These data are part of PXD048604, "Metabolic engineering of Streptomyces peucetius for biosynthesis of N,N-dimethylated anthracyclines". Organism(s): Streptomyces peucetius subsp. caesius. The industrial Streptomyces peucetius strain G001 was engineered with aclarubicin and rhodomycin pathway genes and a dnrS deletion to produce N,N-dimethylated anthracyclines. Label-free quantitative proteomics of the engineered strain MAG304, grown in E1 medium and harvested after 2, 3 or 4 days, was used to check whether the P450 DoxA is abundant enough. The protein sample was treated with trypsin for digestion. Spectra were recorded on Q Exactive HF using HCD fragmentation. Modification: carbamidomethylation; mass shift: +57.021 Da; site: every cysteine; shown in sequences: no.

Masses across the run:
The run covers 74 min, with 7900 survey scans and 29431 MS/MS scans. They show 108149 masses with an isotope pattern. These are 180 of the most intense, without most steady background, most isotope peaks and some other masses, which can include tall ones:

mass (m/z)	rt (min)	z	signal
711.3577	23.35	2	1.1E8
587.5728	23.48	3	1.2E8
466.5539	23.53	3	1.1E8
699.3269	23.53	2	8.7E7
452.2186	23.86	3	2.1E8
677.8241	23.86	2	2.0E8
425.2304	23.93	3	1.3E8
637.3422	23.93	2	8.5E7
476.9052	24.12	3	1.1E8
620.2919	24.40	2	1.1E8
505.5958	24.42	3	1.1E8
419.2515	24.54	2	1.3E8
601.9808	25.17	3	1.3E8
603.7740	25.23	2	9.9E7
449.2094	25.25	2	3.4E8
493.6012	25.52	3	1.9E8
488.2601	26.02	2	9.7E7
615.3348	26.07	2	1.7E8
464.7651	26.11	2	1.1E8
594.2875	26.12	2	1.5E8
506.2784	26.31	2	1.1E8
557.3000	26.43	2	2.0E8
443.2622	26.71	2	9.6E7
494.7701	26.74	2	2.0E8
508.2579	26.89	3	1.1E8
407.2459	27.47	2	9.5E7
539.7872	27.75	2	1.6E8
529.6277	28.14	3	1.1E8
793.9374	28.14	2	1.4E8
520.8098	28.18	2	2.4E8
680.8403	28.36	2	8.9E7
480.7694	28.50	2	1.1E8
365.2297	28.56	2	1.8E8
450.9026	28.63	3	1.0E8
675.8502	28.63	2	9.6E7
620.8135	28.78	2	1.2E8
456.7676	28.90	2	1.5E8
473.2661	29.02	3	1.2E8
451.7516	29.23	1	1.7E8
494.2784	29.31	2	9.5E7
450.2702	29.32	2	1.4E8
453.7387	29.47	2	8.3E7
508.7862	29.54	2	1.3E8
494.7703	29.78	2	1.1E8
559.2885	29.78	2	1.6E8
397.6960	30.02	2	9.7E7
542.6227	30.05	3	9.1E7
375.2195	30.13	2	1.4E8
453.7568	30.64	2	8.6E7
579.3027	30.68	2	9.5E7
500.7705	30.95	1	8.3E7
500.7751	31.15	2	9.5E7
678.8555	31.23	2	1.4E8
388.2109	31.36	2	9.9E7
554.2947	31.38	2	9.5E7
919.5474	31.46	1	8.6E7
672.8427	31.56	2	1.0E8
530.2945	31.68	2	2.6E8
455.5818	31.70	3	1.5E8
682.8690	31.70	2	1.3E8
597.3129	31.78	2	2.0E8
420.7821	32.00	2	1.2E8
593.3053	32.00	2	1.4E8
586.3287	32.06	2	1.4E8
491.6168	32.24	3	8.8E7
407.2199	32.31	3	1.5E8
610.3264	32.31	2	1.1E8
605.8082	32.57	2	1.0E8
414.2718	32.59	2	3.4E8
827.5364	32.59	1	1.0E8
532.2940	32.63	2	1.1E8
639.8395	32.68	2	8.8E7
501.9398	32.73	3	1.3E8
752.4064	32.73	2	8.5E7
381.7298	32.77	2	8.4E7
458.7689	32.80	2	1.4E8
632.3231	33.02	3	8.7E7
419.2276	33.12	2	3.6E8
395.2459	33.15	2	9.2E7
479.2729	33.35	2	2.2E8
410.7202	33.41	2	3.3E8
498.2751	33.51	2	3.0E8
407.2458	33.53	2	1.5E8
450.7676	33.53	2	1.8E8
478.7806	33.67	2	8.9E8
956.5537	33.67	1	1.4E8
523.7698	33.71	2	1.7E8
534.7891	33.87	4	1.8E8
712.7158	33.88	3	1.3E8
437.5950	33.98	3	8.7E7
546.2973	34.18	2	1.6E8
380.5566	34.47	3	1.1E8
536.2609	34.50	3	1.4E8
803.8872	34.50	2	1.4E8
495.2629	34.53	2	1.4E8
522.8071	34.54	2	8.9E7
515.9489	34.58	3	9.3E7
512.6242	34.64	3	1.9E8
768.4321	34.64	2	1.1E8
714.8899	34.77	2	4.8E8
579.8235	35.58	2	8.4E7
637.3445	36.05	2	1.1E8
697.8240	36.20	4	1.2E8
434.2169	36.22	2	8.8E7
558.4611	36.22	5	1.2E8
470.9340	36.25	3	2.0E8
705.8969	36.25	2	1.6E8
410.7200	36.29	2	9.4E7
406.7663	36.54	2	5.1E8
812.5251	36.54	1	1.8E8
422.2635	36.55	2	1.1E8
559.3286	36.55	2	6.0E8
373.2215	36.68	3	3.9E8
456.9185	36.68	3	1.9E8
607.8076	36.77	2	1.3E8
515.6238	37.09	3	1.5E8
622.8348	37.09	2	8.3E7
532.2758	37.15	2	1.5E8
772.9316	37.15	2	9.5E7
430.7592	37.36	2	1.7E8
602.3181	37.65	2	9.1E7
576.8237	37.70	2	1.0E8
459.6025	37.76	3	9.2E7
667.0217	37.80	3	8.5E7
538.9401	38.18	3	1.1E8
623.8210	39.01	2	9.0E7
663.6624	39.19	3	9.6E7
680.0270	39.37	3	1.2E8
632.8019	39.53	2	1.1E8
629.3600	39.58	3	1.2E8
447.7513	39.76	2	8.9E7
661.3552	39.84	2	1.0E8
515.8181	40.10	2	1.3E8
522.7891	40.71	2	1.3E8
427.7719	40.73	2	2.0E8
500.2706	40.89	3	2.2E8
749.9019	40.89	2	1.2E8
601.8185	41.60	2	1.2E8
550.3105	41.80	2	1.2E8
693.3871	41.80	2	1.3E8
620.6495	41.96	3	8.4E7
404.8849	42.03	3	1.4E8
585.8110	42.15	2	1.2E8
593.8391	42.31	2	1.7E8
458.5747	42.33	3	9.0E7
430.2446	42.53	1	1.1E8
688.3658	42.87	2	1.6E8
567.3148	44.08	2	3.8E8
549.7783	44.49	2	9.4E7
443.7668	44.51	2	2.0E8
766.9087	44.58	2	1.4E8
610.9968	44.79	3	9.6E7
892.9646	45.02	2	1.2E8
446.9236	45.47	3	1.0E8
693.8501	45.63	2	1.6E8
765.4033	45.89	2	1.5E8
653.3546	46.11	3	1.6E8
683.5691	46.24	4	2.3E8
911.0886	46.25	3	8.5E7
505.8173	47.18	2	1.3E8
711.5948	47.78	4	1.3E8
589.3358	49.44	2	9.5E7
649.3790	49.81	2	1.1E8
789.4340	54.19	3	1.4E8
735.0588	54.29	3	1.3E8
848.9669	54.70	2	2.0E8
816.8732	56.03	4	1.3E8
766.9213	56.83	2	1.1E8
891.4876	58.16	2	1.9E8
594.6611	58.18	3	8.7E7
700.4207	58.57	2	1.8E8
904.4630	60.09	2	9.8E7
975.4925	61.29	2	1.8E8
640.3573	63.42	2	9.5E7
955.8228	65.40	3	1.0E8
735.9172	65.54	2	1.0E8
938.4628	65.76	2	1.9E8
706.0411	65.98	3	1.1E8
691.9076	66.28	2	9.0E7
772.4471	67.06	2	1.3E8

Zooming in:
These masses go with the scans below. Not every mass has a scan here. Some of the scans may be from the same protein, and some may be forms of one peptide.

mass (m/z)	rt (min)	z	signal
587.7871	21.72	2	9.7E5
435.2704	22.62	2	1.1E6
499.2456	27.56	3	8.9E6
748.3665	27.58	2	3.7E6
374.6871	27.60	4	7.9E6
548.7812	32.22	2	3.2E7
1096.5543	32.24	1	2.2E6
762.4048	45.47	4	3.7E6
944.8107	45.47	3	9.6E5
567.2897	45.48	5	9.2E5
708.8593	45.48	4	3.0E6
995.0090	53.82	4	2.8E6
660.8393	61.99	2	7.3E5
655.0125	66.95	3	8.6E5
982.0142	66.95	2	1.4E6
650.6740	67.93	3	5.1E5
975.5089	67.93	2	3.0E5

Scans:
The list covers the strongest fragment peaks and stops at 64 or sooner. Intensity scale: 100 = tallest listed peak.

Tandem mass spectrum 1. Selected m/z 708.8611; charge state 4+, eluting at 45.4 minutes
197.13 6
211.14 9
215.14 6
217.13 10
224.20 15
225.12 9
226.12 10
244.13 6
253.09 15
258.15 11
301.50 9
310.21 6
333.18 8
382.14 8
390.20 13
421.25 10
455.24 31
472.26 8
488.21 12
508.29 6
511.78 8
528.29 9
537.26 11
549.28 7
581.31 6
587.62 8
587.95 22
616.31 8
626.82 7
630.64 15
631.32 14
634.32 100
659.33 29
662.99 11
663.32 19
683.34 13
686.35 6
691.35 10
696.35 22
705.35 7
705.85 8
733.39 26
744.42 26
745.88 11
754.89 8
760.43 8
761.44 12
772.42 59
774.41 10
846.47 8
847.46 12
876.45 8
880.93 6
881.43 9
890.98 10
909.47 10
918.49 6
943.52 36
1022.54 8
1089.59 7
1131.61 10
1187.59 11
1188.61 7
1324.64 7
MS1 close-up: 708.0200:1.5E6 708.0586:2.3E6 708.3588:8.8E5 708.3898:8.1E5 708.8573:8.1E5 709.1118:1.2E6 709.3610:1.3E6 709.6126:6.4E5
Assignment: RVNTGMIHINDGTVHDEPIVPFGGEK, 99%
Ions assigned: 197.13 = int VP | 211.14 = int PI | 253.09 = int HD | 258.15 = y2-18 | 310.21 = int PIV | 333.18 = y3 | 382.14 = int HDE | 390.20 = y4 | 455.24 = b8^2 | 472.26 = y9^2 | 488.21 = int PFGGE | 511.78 = b9^2 | 528.29 = b5 | 537.26 = y5 | 549.28 = b15^3 | 587.62 = b16^3 | 616.31 = y6-18 | 630.64 = b17^3 | 634.32 = y6 | 659.33 = b6 | 662.99 = b18^3 | 663.32 = b18^3 iso1 | 696.35 = b13-18^2 | 705.35 = b13^2 | 705.85 = b13^2 iso1 | 733.39 = y7 | 744.42 = a7 | 745.88 = b14-18^2 | 754.89 = b14^2 | 772.42 = b7 | 846.47 = y8 | 880.93 = b16^2 | 881.43 = b16^2 iso1 | 909.47 = b8 | 943.52 = y9 | 1187.59 = y11 | 1324.64 = y12

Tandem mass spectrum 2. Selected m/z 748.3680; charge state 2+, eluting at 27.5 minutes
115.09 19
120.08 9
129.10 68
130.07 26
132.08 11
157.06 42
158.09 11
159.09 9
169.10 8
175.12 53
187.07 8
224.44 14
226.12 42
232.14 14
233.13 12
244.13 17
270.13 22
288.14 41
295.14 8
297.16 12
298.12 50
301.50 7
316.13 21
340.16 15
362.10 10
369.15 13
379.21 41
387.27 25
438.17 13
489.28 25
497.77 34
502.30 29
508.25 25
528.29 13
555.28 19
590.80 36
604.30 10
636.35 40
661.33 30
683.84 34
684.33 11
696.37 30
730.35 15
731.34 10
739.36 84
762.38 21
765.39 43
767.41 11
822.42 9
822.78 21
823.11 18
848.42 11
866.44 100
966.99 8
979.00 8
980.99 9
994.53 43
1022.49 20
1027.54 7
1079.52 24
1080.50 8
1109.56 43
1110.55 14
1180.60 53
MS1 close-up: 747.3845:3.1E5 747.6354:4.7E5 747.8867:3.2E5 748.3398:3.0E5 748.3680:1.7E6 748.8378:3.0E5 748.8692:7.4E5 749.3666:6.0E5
Assignment: EWADKTEKEFGR, 99%
Ions assigned: 120.08 = immonium F | 158.09 = y1-17 | 159.09 = immonium W | 175.12 = y1 | 187.07 = int AD | 232.14 = y2 | 244.13 = int DK | 288.14 = a2 | 298.12 = b2-18 | 316.13 = b2 | 369.15 = b3-18 | 379.21 = y3 | 497.77 = y8^2 | 508.25 = y4 | 555.28 = y9^2 | 590.80 = y10^2 | 636.35 = y5 | 683.84 = y11^2 | 731.34 = b6 | 739.36 = p-18^2 | 765.39 = y6 | 848.42 = y7-18 | 866.44 = y7 | 994.53 = y8 | 1109.56 = y9 | 1180.60 = y10

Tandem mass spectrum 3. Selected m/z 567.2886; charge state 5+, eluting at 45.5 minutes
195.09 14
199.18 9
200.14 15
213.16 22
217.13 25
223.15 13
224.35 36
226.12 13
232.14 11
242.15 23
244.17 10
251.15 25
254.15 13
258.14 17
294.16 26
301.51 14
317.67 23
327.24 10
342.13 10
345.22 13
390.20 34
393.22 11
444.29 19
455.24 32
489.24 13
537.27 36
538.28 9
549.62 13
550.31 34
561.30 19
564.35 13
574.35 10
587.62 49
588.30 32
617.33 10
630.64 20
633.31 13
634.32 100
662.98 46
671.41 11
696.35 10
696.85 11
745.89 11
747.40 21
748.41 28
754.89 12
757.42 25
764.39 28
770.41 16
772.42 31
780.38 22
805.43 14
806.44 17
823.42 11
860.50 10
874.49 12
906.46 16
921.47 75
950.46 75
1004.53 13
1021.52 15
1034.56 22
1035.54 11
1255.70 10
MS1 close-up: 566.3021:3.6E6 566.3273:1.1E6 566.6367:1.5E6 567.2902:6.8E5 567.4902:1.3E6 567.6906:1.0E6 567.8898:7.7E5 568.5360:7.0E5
The same neutral mass as scan 1, at another charge and at about the same time. Shared peaks include scan 1's b8^2, b14^2, b16^3, b17^3, b18^3, y4, y5 and y6.
Assignment: RVNTGMIHINDGTVHDEPIVPFGGEK, 90%
Ions assigned: 258.14 = y2-18 | 317.67 = y6^2 | 390.20 = y4 | 455.24 = b8^2 | 537.27 = y5 | 587.62 = b16^3 | 630.64 = b17^3 | 634.32 = y6 | 662.98 = b18^3 | 696.35 = b13-18^2 | 696.85 = b13-18^2 iso1 | 745.89 = b14-18^2 | 754.89 = b14^2 | 772.42 = b7 | 823.42 = b15^2 | 1004.53 = b9-18

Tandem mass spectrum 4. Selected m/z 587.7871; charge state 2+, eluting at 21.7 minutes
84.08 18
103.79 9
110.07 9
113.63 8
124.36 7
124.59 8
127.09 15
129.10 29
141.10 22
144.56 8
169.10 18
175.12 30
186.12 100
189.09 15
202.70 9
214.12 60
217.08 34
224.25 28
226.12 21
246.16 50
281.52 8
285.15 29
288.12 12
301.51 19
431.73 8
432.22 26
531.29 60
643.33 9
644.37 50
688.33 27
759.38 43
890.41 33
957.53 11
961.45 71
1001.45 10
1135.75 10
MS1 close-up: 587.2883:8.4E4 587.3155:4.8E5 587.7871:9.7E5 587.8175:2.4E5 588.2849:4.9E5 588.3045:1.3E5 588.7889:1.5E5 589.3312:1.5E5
Assignment: NVAMAAQNEAR, 99%
Ions assigned: 175.12 = y1 | 186.12 = a2 | 214.12 = b2 | 246.16 = y2 | 285.15 = b3 | 688.33 = y6 | 759.38 = y7 | 890.41 = y8 | 961.45 = y9
Probably mixed in: SEANKIVGEAR/2 at m/z 587.32, with 217.08 = b2 | 288.12 = b3 | 432.22 = y4 | 531.29 = y5 | 644.37 = y6

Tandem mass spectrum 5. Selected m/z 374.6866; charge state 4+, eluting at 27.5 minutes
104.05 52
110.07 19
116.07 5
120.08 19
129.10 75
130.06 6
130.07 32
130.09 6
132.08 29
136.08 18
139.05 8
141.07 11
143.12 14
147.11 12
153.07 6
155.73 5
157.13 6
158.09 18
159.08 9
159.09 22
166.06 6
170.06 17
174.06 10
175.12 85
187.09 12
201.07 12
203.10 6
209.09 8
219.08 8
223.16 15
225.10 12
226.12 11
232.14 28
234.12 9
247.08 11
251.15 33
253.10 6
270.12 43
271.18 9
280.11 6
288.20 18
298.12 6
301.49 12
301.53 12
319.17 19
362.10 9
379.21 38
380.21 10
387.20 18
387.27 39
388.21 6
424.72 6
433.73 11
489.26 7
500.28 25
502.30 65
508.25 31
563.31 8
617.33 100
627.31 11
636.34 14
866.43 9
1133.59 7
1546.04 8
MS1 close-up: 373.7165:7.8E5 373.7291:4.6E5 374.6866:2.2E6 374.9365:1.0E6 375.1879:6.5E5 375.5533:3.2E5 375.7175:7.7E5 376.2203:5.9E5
Same neutral mass as scan 2, at another charge and at about the same time. The peaks in common include scan 2's y1, y2, y3, y4, y5 and y7.
Assignment: EWADKTEKEFGR, 99%
Ions assigned: 120.08 = immonium F | 158.09 = y1-17 | 159.09 = immonium W | 175.12 = y1 | 232.14 = y2 | 298.12 = b2-18 | 379.21 = y3 | 424.72 = y7-18^2 | 433.73 = y7^2 | 489.26 = y8-17^2 | 508.25 = y4 | 636.34 = y5 | 866.43 = y7

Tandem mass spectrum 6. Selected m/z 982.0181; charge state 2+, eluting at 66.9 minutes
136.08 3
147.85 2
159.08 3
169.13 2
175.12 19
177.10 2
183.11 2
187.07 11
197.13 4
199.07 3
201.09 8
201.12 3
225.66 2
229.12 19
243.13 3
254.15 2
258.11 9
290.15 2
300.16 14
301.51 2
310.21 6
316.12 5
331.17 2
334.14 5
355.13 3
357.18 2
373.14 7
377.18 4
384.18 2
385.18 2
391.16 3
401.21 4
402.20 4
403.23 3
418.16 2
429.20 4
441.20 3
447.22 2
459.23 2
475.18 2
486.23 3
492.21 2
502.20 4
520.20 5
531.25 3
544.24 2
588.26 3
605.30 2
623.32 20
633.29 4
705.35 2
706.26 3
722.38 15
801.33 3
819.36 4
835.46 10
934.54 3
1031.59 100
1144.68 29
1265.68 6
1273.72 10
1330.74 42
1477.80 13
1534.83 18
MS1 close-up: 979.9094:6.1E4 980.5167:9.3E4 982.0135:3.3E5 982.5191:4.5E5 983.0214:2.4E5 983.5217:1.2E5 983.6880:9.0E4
Assignment: LDAEGFGELPVIVGYLDR, 99%
Ions assigned: 136.08 = immonium Y | 159.08 = int DA-28 | 169.13 = int PV-28 | 175.12 = y1 | 187.07 = int DA | 197.13 = int PV | 201.09 = int AE | 201.12 = a2 | 229.12 = b2 | 243.13 = int EL | 258.11 = int AEG | 290.15 = y2 | 300.16 = b3 | 310.21 = int LPV | 334.14 = int EGF | 373.14 = int DAEG | 403.23 = y3 | 429.20 = b4 | 447.22 = int FGEL | 605.30 = a6 | 623.32 = y5 | 633.29 = b6 | 722.38 = y6 | 819.36 = b8 | 835.46 = y7 | 934.54 = y8 | 1031.59 = y9 | 1144.68 = y10 | 1273.72 = y11 | 1330.74 = y12 | 1477.80 = y13 | 1534.83 = y14

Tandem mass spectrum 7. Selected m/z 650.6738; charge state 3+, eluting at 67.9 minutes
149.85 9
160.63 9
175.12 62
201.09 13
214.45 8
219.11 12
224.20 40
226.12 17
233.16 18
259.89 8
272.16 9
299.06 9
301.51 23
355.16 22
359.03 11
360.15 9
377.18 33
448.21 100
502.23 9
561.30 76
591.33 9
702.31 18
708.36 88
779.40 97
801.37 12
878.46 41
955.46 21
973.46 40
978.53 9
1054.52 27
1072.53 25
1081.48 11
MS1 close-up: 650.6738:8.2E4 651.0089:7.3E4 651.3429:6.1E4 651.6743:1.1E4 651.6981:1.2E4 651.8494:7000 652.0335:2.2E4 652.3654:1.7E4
Assignment: LGTPQEFAEVVAFLASDR, 99%
Ions assigned: 175.12 = y1 | 201.09 = int AE | 219.11 = int FA | 226.12 = int PQ | 272.16 = b3 | 355.16 = int PQE | 360.15 = y3-17 | 377.18 = y3 | 448.21 = y4 | 502.23 = int PQEF | 561.30 = y5 | 702.31 = int PQEFAE | 708.36 = y6 | 779.40 = y7 | 878.46 = y8 | 955.46 = b9-18 | 973.46 = b9 | 1054.52 = b10-18 | 1072.53 = b10

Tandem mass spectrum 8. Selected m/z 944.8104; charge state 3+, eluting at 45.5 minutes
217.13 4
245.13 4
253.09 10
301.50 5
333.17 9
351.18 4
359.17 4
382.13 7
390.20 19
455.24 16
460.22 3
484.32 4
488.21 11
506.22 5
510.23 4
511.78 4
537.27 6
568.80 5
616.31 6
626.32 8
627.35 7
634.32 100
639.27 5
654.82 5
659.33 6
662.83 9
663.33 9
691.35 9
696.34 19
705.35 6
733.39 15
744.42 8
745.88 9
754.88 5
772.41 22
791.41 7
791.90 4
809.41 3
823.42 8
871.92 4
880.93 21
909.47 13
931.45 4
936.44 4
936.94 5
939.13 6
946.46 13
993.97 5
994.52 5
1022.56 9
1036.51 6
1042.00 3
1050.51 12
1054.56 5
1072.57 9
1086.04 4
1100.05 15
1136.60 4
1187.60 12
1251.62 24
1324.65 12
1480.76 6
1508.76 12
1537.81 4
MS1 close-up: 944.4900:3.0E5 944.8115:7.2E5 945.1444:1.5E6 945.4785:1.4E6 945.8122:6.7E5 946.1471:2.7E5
Same neutral mass as scan 3, at another charge and at about the same time. Recurring here: scan 3's b7, b8^2, b14^2, b15^2, y4, y5 and y6.
Assignment: RVNTGMIHINDGTVHDEPIVPFGGEK, 99%
Ions assigned: 217.13 = int PF-28 | 245.13 = int PF | 253.09 = int HD | 333.17 = y3 | 359.17 = int PFGG | 382.13 = int HDE | 390.20 = y4 | 455.24 = b8^2 | 488.21 = int PFGGE | 511.78 = b9^2 | 537.27 = y5 | 568.80 = b10^2 | 616.31 = y6-18 | 626.32 = b11^2 | 634.32 = y6 | 654.82 = b12^2 | 659.33 = b6 | 662.83 = y12^2 | 663.33 = y12^2 iso1 | 696.34 = b13-18^2 | 705.35 = b13^2 | 733.39 = y7 | 744.42 = a7 | 745.88 = b14-18^2 | 754.88 = b14^2 | 772.41 = b7 | 791.41 = y15^2 | 823.42 = b15^2 | 871.92 = b16-18^2 | 880.93 = b16^2 | 909.47 = b8 | 936.44 = b17-18^2 | 936.94 = b17-17^2 | 939.13 = p-17^3 | 993.97 = b18^2 | 1022.56 = b9 | 1042.00 = b19-17^2 | 1050.51 = b19^2 | 1054.56 = y10-18 | 1072.57 = y10 | 1100.05 = b20^2 | 1136.60 = b10 | 1187.60 = y11 | 1251.62 = b11 | 1324.65 = y12 | 1508.76 = b14

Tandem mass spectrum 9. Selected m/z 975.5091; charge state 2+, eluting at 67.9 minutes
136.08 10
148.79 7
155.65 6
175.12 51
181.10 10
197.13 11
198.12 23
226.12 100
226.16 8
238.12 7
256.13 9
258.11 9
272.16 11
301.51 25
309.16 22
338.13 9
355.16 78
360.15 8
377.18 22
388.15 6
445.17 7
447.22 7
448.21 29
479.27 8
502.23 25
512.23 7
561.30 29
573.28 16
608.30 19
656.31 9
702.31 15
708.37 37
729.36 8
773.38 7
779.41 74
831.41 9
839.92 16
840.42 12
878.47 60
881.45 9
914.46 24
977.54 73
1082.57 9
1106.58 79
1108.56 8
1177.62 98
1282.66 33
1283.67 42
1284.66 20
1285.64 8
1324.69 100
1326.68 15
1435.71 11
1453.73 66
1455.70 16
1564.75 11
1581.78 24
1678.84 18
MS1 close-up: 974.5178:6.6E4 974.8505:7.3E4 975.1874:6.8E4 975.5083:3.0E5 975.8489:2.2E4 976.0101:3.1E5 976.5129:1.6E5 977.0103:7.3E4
The same neutral mass as scan 7, at another charge and at about the same time. Recurring here: that scan's b3, y1, y3, y4, y5, y7 and y8.
Assignment: LGTPQEFAEVVAFLASDR, 99%
Ions assigned: 175.12 = y1 | 198.12 = int PQ-28 | 226.12 = int PQ | 238.12 = int GTP-18 | 256.13 = int GTP | 258.11 = int QE | 272.16 = b3 | 355.16 = int PQE | 360.15 = y3-17 | 377.18 = y3 | 447.22 = int FAEV | 448.21 = y4 | 502.23 = int PQEF | 561.30 = y5 | 608.30 = b6-18 | 702.31 = int PQEFAE | 773.38 = b7 | 779.41 = y7 | 831.41 = y15-17^2 | 839.92 = y15^2 | 878.47 = y8 | 977.54 = y9 | 1106.58 = y10 | 1177.62 = y11 | 1324.69 = y12 | 1435.71 = y13-18 | 1453.73 = y13 | 1581.78 = y14 | 1678.84 = y15

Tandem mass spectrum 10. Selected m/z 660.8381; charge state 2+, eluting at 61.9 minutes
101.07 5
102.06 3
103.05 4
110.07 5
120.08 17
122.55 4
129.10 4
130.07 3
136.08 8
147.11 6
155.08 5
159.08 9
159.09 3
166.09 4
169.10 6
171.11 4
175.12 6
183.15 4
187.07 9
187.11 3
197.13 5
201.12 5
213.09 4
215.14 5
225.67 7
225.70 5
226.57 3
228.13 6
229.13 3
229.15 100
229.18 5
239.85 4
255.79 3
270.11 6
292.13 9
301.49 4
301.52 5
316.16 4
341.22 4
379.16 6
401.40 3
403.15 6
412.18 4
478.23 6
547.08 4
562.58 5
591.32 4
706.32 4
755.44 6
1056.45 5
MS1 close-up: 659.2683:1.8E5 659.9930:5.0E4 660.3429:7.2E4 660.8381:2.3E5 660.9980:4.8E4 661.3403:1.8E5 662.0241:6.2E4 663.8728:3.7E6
Assignment: unknown

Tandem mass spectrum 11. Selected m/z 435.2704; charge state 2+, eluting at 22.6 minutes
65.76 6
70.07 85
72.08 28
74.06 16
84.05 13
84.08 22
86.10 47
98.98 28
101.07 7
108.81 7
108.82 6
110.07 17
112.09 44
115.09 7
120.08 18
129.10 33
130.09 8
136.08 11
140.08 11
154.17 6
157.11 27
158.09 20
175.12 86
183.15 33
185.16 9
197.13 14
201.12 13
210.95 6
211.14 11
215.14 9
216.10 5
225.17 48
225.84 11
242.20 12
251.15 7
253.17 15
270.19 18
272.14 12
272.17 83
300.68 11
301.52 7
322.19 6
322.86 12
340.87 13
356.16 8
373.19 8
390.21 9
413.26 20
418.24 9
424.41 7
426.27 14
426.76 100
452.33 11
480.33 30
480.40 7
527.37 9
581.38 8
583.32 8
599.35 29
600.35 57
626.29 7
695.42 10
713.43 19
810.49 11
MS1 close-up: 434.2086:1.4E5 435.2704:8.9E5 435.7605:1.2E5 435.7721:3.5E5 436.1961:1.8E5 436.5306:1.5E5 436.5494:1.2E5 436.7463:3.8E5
Assignment: RLPITNR, 99%
Ions assigned: 70.07 = immonium P | 74.06 = immonium T | 86.10 = immonium L/I | 112.09 = immonium R-17 | 157.11 = y1-18 | 158.09 = y1-17 | 175.12 = y1 | 183.15 = int LP-28 | 197.13 = int IT-18 | 211.14 = int LP | 215.14 = int IT | 242.20 = a2 | 253.17 = b2-17 | 270.19 = b2 | 272.14 = y2-17 | 300.68 = y5^2 | 373.19 = y3-17 | 390.21 = y3 | 426.27 = p-18^2 | 426.76 = p-17^2 | 452.33 = a4 | 480.33 = b4 | 581.38 = b5 | 583.32 = y5-17 | 600.35 = y5 | 695.42 = b6 | 713.43 = y6

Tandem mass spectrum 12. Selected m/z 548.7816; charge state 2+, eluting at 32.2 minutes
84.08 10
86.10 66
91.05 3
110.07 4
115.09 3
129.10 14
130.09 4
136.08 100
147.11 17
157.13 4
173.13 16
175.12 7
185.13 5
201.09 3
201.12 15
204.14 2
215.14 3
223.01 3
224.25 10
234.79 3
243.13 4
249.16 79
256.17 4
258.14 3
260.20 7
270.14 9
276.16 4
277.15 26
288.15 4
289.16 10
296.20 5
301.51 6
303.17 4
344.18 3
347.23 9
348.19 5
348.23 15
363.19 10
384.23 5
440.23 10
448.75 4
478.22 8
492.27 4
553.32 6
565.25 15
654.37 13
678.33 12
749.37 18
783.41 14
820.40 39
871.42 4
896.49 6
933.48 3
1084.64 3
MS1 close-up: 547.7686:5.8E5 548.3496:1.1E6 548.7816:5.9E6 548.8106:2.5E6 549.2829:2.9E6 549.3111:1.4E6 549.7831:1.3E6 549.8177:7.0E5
Assignment: YLAALSDSEK, 99%
Ions assigned: 84.08 = immonium K-17 | 86.10 = immonium L/I | 129.10 = y1-18 | 130.09 = y1-17 | 136.08 = immonium Y | 147.11 = y1 | 157.13 = int LA-28 | 173.13 = int LS-28 | 185.13 = int LA | 201.12 = int LS | 249.16 = a2 | 256.17 = int LAA | 258.14 = y2-18 | 276.16 = y2 | 277.15 = b2 | 348.19 = b3 | 363.19 = y3 | 478.22 = y4 | 565.25 = y5 | 678.33 = y6 | 749.37 = y7 | 820.40 = y8

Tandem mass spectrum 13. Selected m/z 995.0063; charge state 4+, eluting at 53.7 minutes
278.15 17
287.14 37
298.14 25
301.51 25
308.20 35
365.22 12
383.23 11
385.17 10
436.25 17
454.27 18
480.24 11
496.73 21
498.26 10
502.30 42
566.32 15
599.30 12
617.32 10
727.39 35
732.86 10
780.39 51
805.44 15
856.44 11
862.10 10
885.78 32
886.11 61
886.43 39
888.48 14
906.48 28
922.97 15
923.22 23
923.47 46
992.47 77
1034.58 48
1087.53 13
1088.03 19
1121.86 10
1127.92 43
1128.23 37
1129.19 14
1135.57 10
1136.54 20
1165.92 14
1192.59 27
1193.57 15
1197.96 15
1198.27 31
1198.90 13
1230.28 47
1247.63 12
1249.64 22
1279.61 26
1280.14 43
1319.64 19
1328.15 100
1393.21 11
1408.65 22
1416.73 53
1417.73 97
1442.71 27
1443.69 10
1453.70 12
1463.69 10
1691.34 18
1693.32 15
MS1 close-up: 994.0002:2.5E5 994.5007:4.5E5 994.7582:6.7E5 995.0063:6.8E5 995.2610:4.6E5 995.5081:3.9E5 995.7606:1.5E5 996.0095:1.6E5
Assignment: GQTPPIPEASITKPPSAELRPGQVDTDSLPDYDVLDR at M+2, 80%; alternatively GQ[Deamidated]TPPIPEASITKPPSAELRPGQVDTDSLPDYDVLDR at M+1, 5%
Ions assigned (best match): 287.14 = b3 | 298.14 = int PEA | 308.20 = int PPI | 385.17 = int PEAS | 496.73 = y8^2 | 498.26 = int PEASI | 502.30 = y4 | 599.30 = y5-18 | 617.32 = y5 | 780.39 = y6 | 856.44 = b25^3 | 885.78 = y24^3 | 886.11 = y24^3 iso1 | 922.97 = y34^4 | 923.22 = y34^4 iso1 | 923.47 = y34^4 iso2 | 992.47 = y8 | 1087.53 = y19^2 | 1088.03 = y19^2 iso1 | 1192.59 = y10 | 1197.96 = y33^3 | 1230.28 = y34^3 | 1279.61 = y23^2 | 1319.64 = y24-17^2 | 1328.15 = y24^2 | 1408.65 = y12 | 1442.71 = y26^2 | 1691.34 = y31^2

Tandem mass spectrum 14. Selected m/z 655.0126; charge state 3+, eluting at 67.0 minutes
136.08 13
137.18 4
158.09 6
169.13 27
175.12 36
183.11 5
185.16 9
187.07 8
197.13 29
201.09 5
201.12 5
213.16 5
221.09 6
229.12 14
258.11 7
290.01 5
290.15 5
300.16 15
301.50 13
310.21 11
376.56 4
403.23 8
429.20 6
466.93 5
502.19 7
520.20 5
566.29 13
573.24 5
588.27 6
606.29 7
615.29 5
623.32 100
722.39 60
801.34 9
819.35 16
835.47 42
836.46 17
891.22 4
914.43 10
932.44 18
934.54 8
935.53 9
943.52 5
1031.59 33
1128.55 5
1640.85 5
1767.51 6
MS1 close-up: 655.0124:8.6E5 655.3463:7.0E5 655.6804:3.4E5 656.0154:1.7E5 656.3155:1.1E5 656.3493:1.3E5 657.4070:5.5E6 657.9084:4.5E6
Same neutral mass as scan 6, in a different charge state and at about the same time. The peaks in common include that scan's y1, y2, y3, y5, y6, y7, y8 and y9.
Assignment: LDAEGFGELPVIVGYLDR, 99%
Ions assigned: 136.08 = immonium Y | 158.09 = y1-17 | 169.13 = int PV-28 | 175.12 = y1 | 185.16 = int VI-28 | 187.07 = int DA | 197.13 = int PV | 201.09 = int AE | 201.12 = a2 | 213.16 = int VI | 221.09 = int GY | 229.12 = b2 | 258.11 = int AEG | 290.15 = y2 | 300.16 = b3 | 310.21 = int LPV | 403.23 = y3 | 429.20 = b4 | 566.29 = y4 | 606.29 = y5-17 | 623.32 = y5 | 722.39 = y6 | 801.34 = b8-18 | 819.35 = b8 | 835.47 = y7 | 914.43 = b9-18 | 932.44 = b9 | 934.54 = y8 | 1031.59 = y9 | 1128.55 = b11

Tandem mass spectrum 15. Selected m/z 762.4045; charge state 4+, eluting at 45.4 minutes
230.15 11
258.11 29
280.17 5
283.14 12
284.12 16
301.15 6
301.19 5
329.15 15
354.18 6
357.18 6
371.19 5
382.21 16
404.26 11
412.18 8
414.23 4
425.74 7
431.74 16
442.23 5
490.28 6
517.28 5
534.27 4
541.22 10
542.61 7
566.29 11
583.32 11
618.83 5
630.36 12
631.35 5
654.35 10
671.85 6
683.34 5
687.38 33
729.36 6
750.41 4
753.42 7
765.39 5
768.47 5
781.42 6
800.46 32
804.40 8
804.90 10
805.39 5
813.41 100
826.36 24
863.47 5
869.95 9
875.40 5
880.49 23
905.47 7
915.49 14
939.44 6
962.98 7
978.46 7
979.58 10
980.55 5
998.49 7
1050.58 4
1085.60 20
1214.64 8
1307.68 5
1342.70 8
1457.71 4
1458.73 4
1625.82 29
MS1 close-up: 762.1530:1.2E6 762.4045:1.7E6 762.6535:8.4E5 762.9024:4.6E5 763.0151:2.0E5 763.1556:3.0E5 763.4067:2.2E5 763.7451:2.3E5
Assignment: TKAPANPTVVAADAIPADQEGLDIGPETRK at M+1, 99%
Ions assigned: 230.15 = b2 | 258.11 = int QE | 283.14 = int PAN | 284.12 = int PAD | 301.19 = b3 | 329.15 = int AADA | 354.18 = int APAN | 357.18 = int VAAD | 371.19 = int ADAI | 382.21 = b8-18^2 | 404.26 = y3 | 412.18 = int PADQ | 431.74 = b9-18^2 | 490.28 = b10^2 | 517.28 = b11-17^2 | 541.22 = int PADQE | 542.61 = y15^3 | 566.29 = b6-17 | 583.32 = b6 | 618.83 = b13^2 | 630.36 = y5 | 654.35 = b14^2 | 671.85 = y12^2 | 687.38 = y6 | 729.36 = y13^2 | 750.41 = b16-18^2 | 781.42 = b8 | 800.46 = y7 | 804.40 = y15-18^2 | 804.90 = y15-17^2 | 813.41 = y15^2 | 863.47 = b9-17 | 869.95 = y16^2 | 880.49 = b9 | 905.47 = y17^2 | 915.49 = y8 | 962.98 = y18^2 | 998.49 = y19^2 | 1050.58 = b11 | 1085.60 = y10 | 1214.64 = y11 | 1307.68 = b14 | 1342.70 = y12 | 1457.71 = y13 | 1458.73 = y13 iso1 | 1625.82 = y15

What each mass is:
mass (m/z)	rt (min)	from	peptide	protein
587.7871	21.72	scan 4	NVAMAAQNEAR	-
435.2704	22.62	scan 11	RLPITNR	nadE
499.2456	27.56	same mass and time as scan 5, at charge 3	EWADKTEKEFGR	-
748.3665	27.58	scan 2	EWADKTEKEFGR	-
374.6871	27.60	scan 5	EWADKTEKEFGR	-
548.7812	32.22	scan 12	YLAALSDSEK	-
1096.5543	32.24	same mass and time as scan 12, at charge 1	YLAALSDSEK	-
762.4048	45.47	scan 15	TKAPANPTVVAADAIPADQEGLDIGPETRK at M+1	-
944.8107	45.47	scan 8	RVNTGMIHINDGTVHDEPIVPFGGEK	-
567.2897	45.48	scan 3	RVNTGMIHINDGTVHDEPIVPFGGEK	-
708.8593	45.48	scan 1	RVNTGMIHINDGTVHDEPIVPFGGEK	-
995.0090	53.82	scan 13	GQTPPIPEASITKPPSAELRPGQVDTDSLPDYDVLDR at M+2 (uncertain)	nadE
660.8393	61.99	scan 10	unlabelled	-
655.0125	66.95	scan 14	LDAEGFGELPVIVGYLDR	nadE
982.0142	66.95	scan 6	LDAEGFGELPVIVGYLDR	nadE
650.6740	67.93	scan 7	LGTPQEFAEVVAFLASDR	-
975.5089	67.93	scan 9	LGTPQEFAEVVAFLASDR	-

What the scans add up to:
- Scans 6, 11, 13 and 14: 3 peptides of Glutamine-dependent NAD(+) synthetase (nadE, A0ABY6I461). These scans cover residues 76-93, 479-515 and 573-579 of its 588 residues.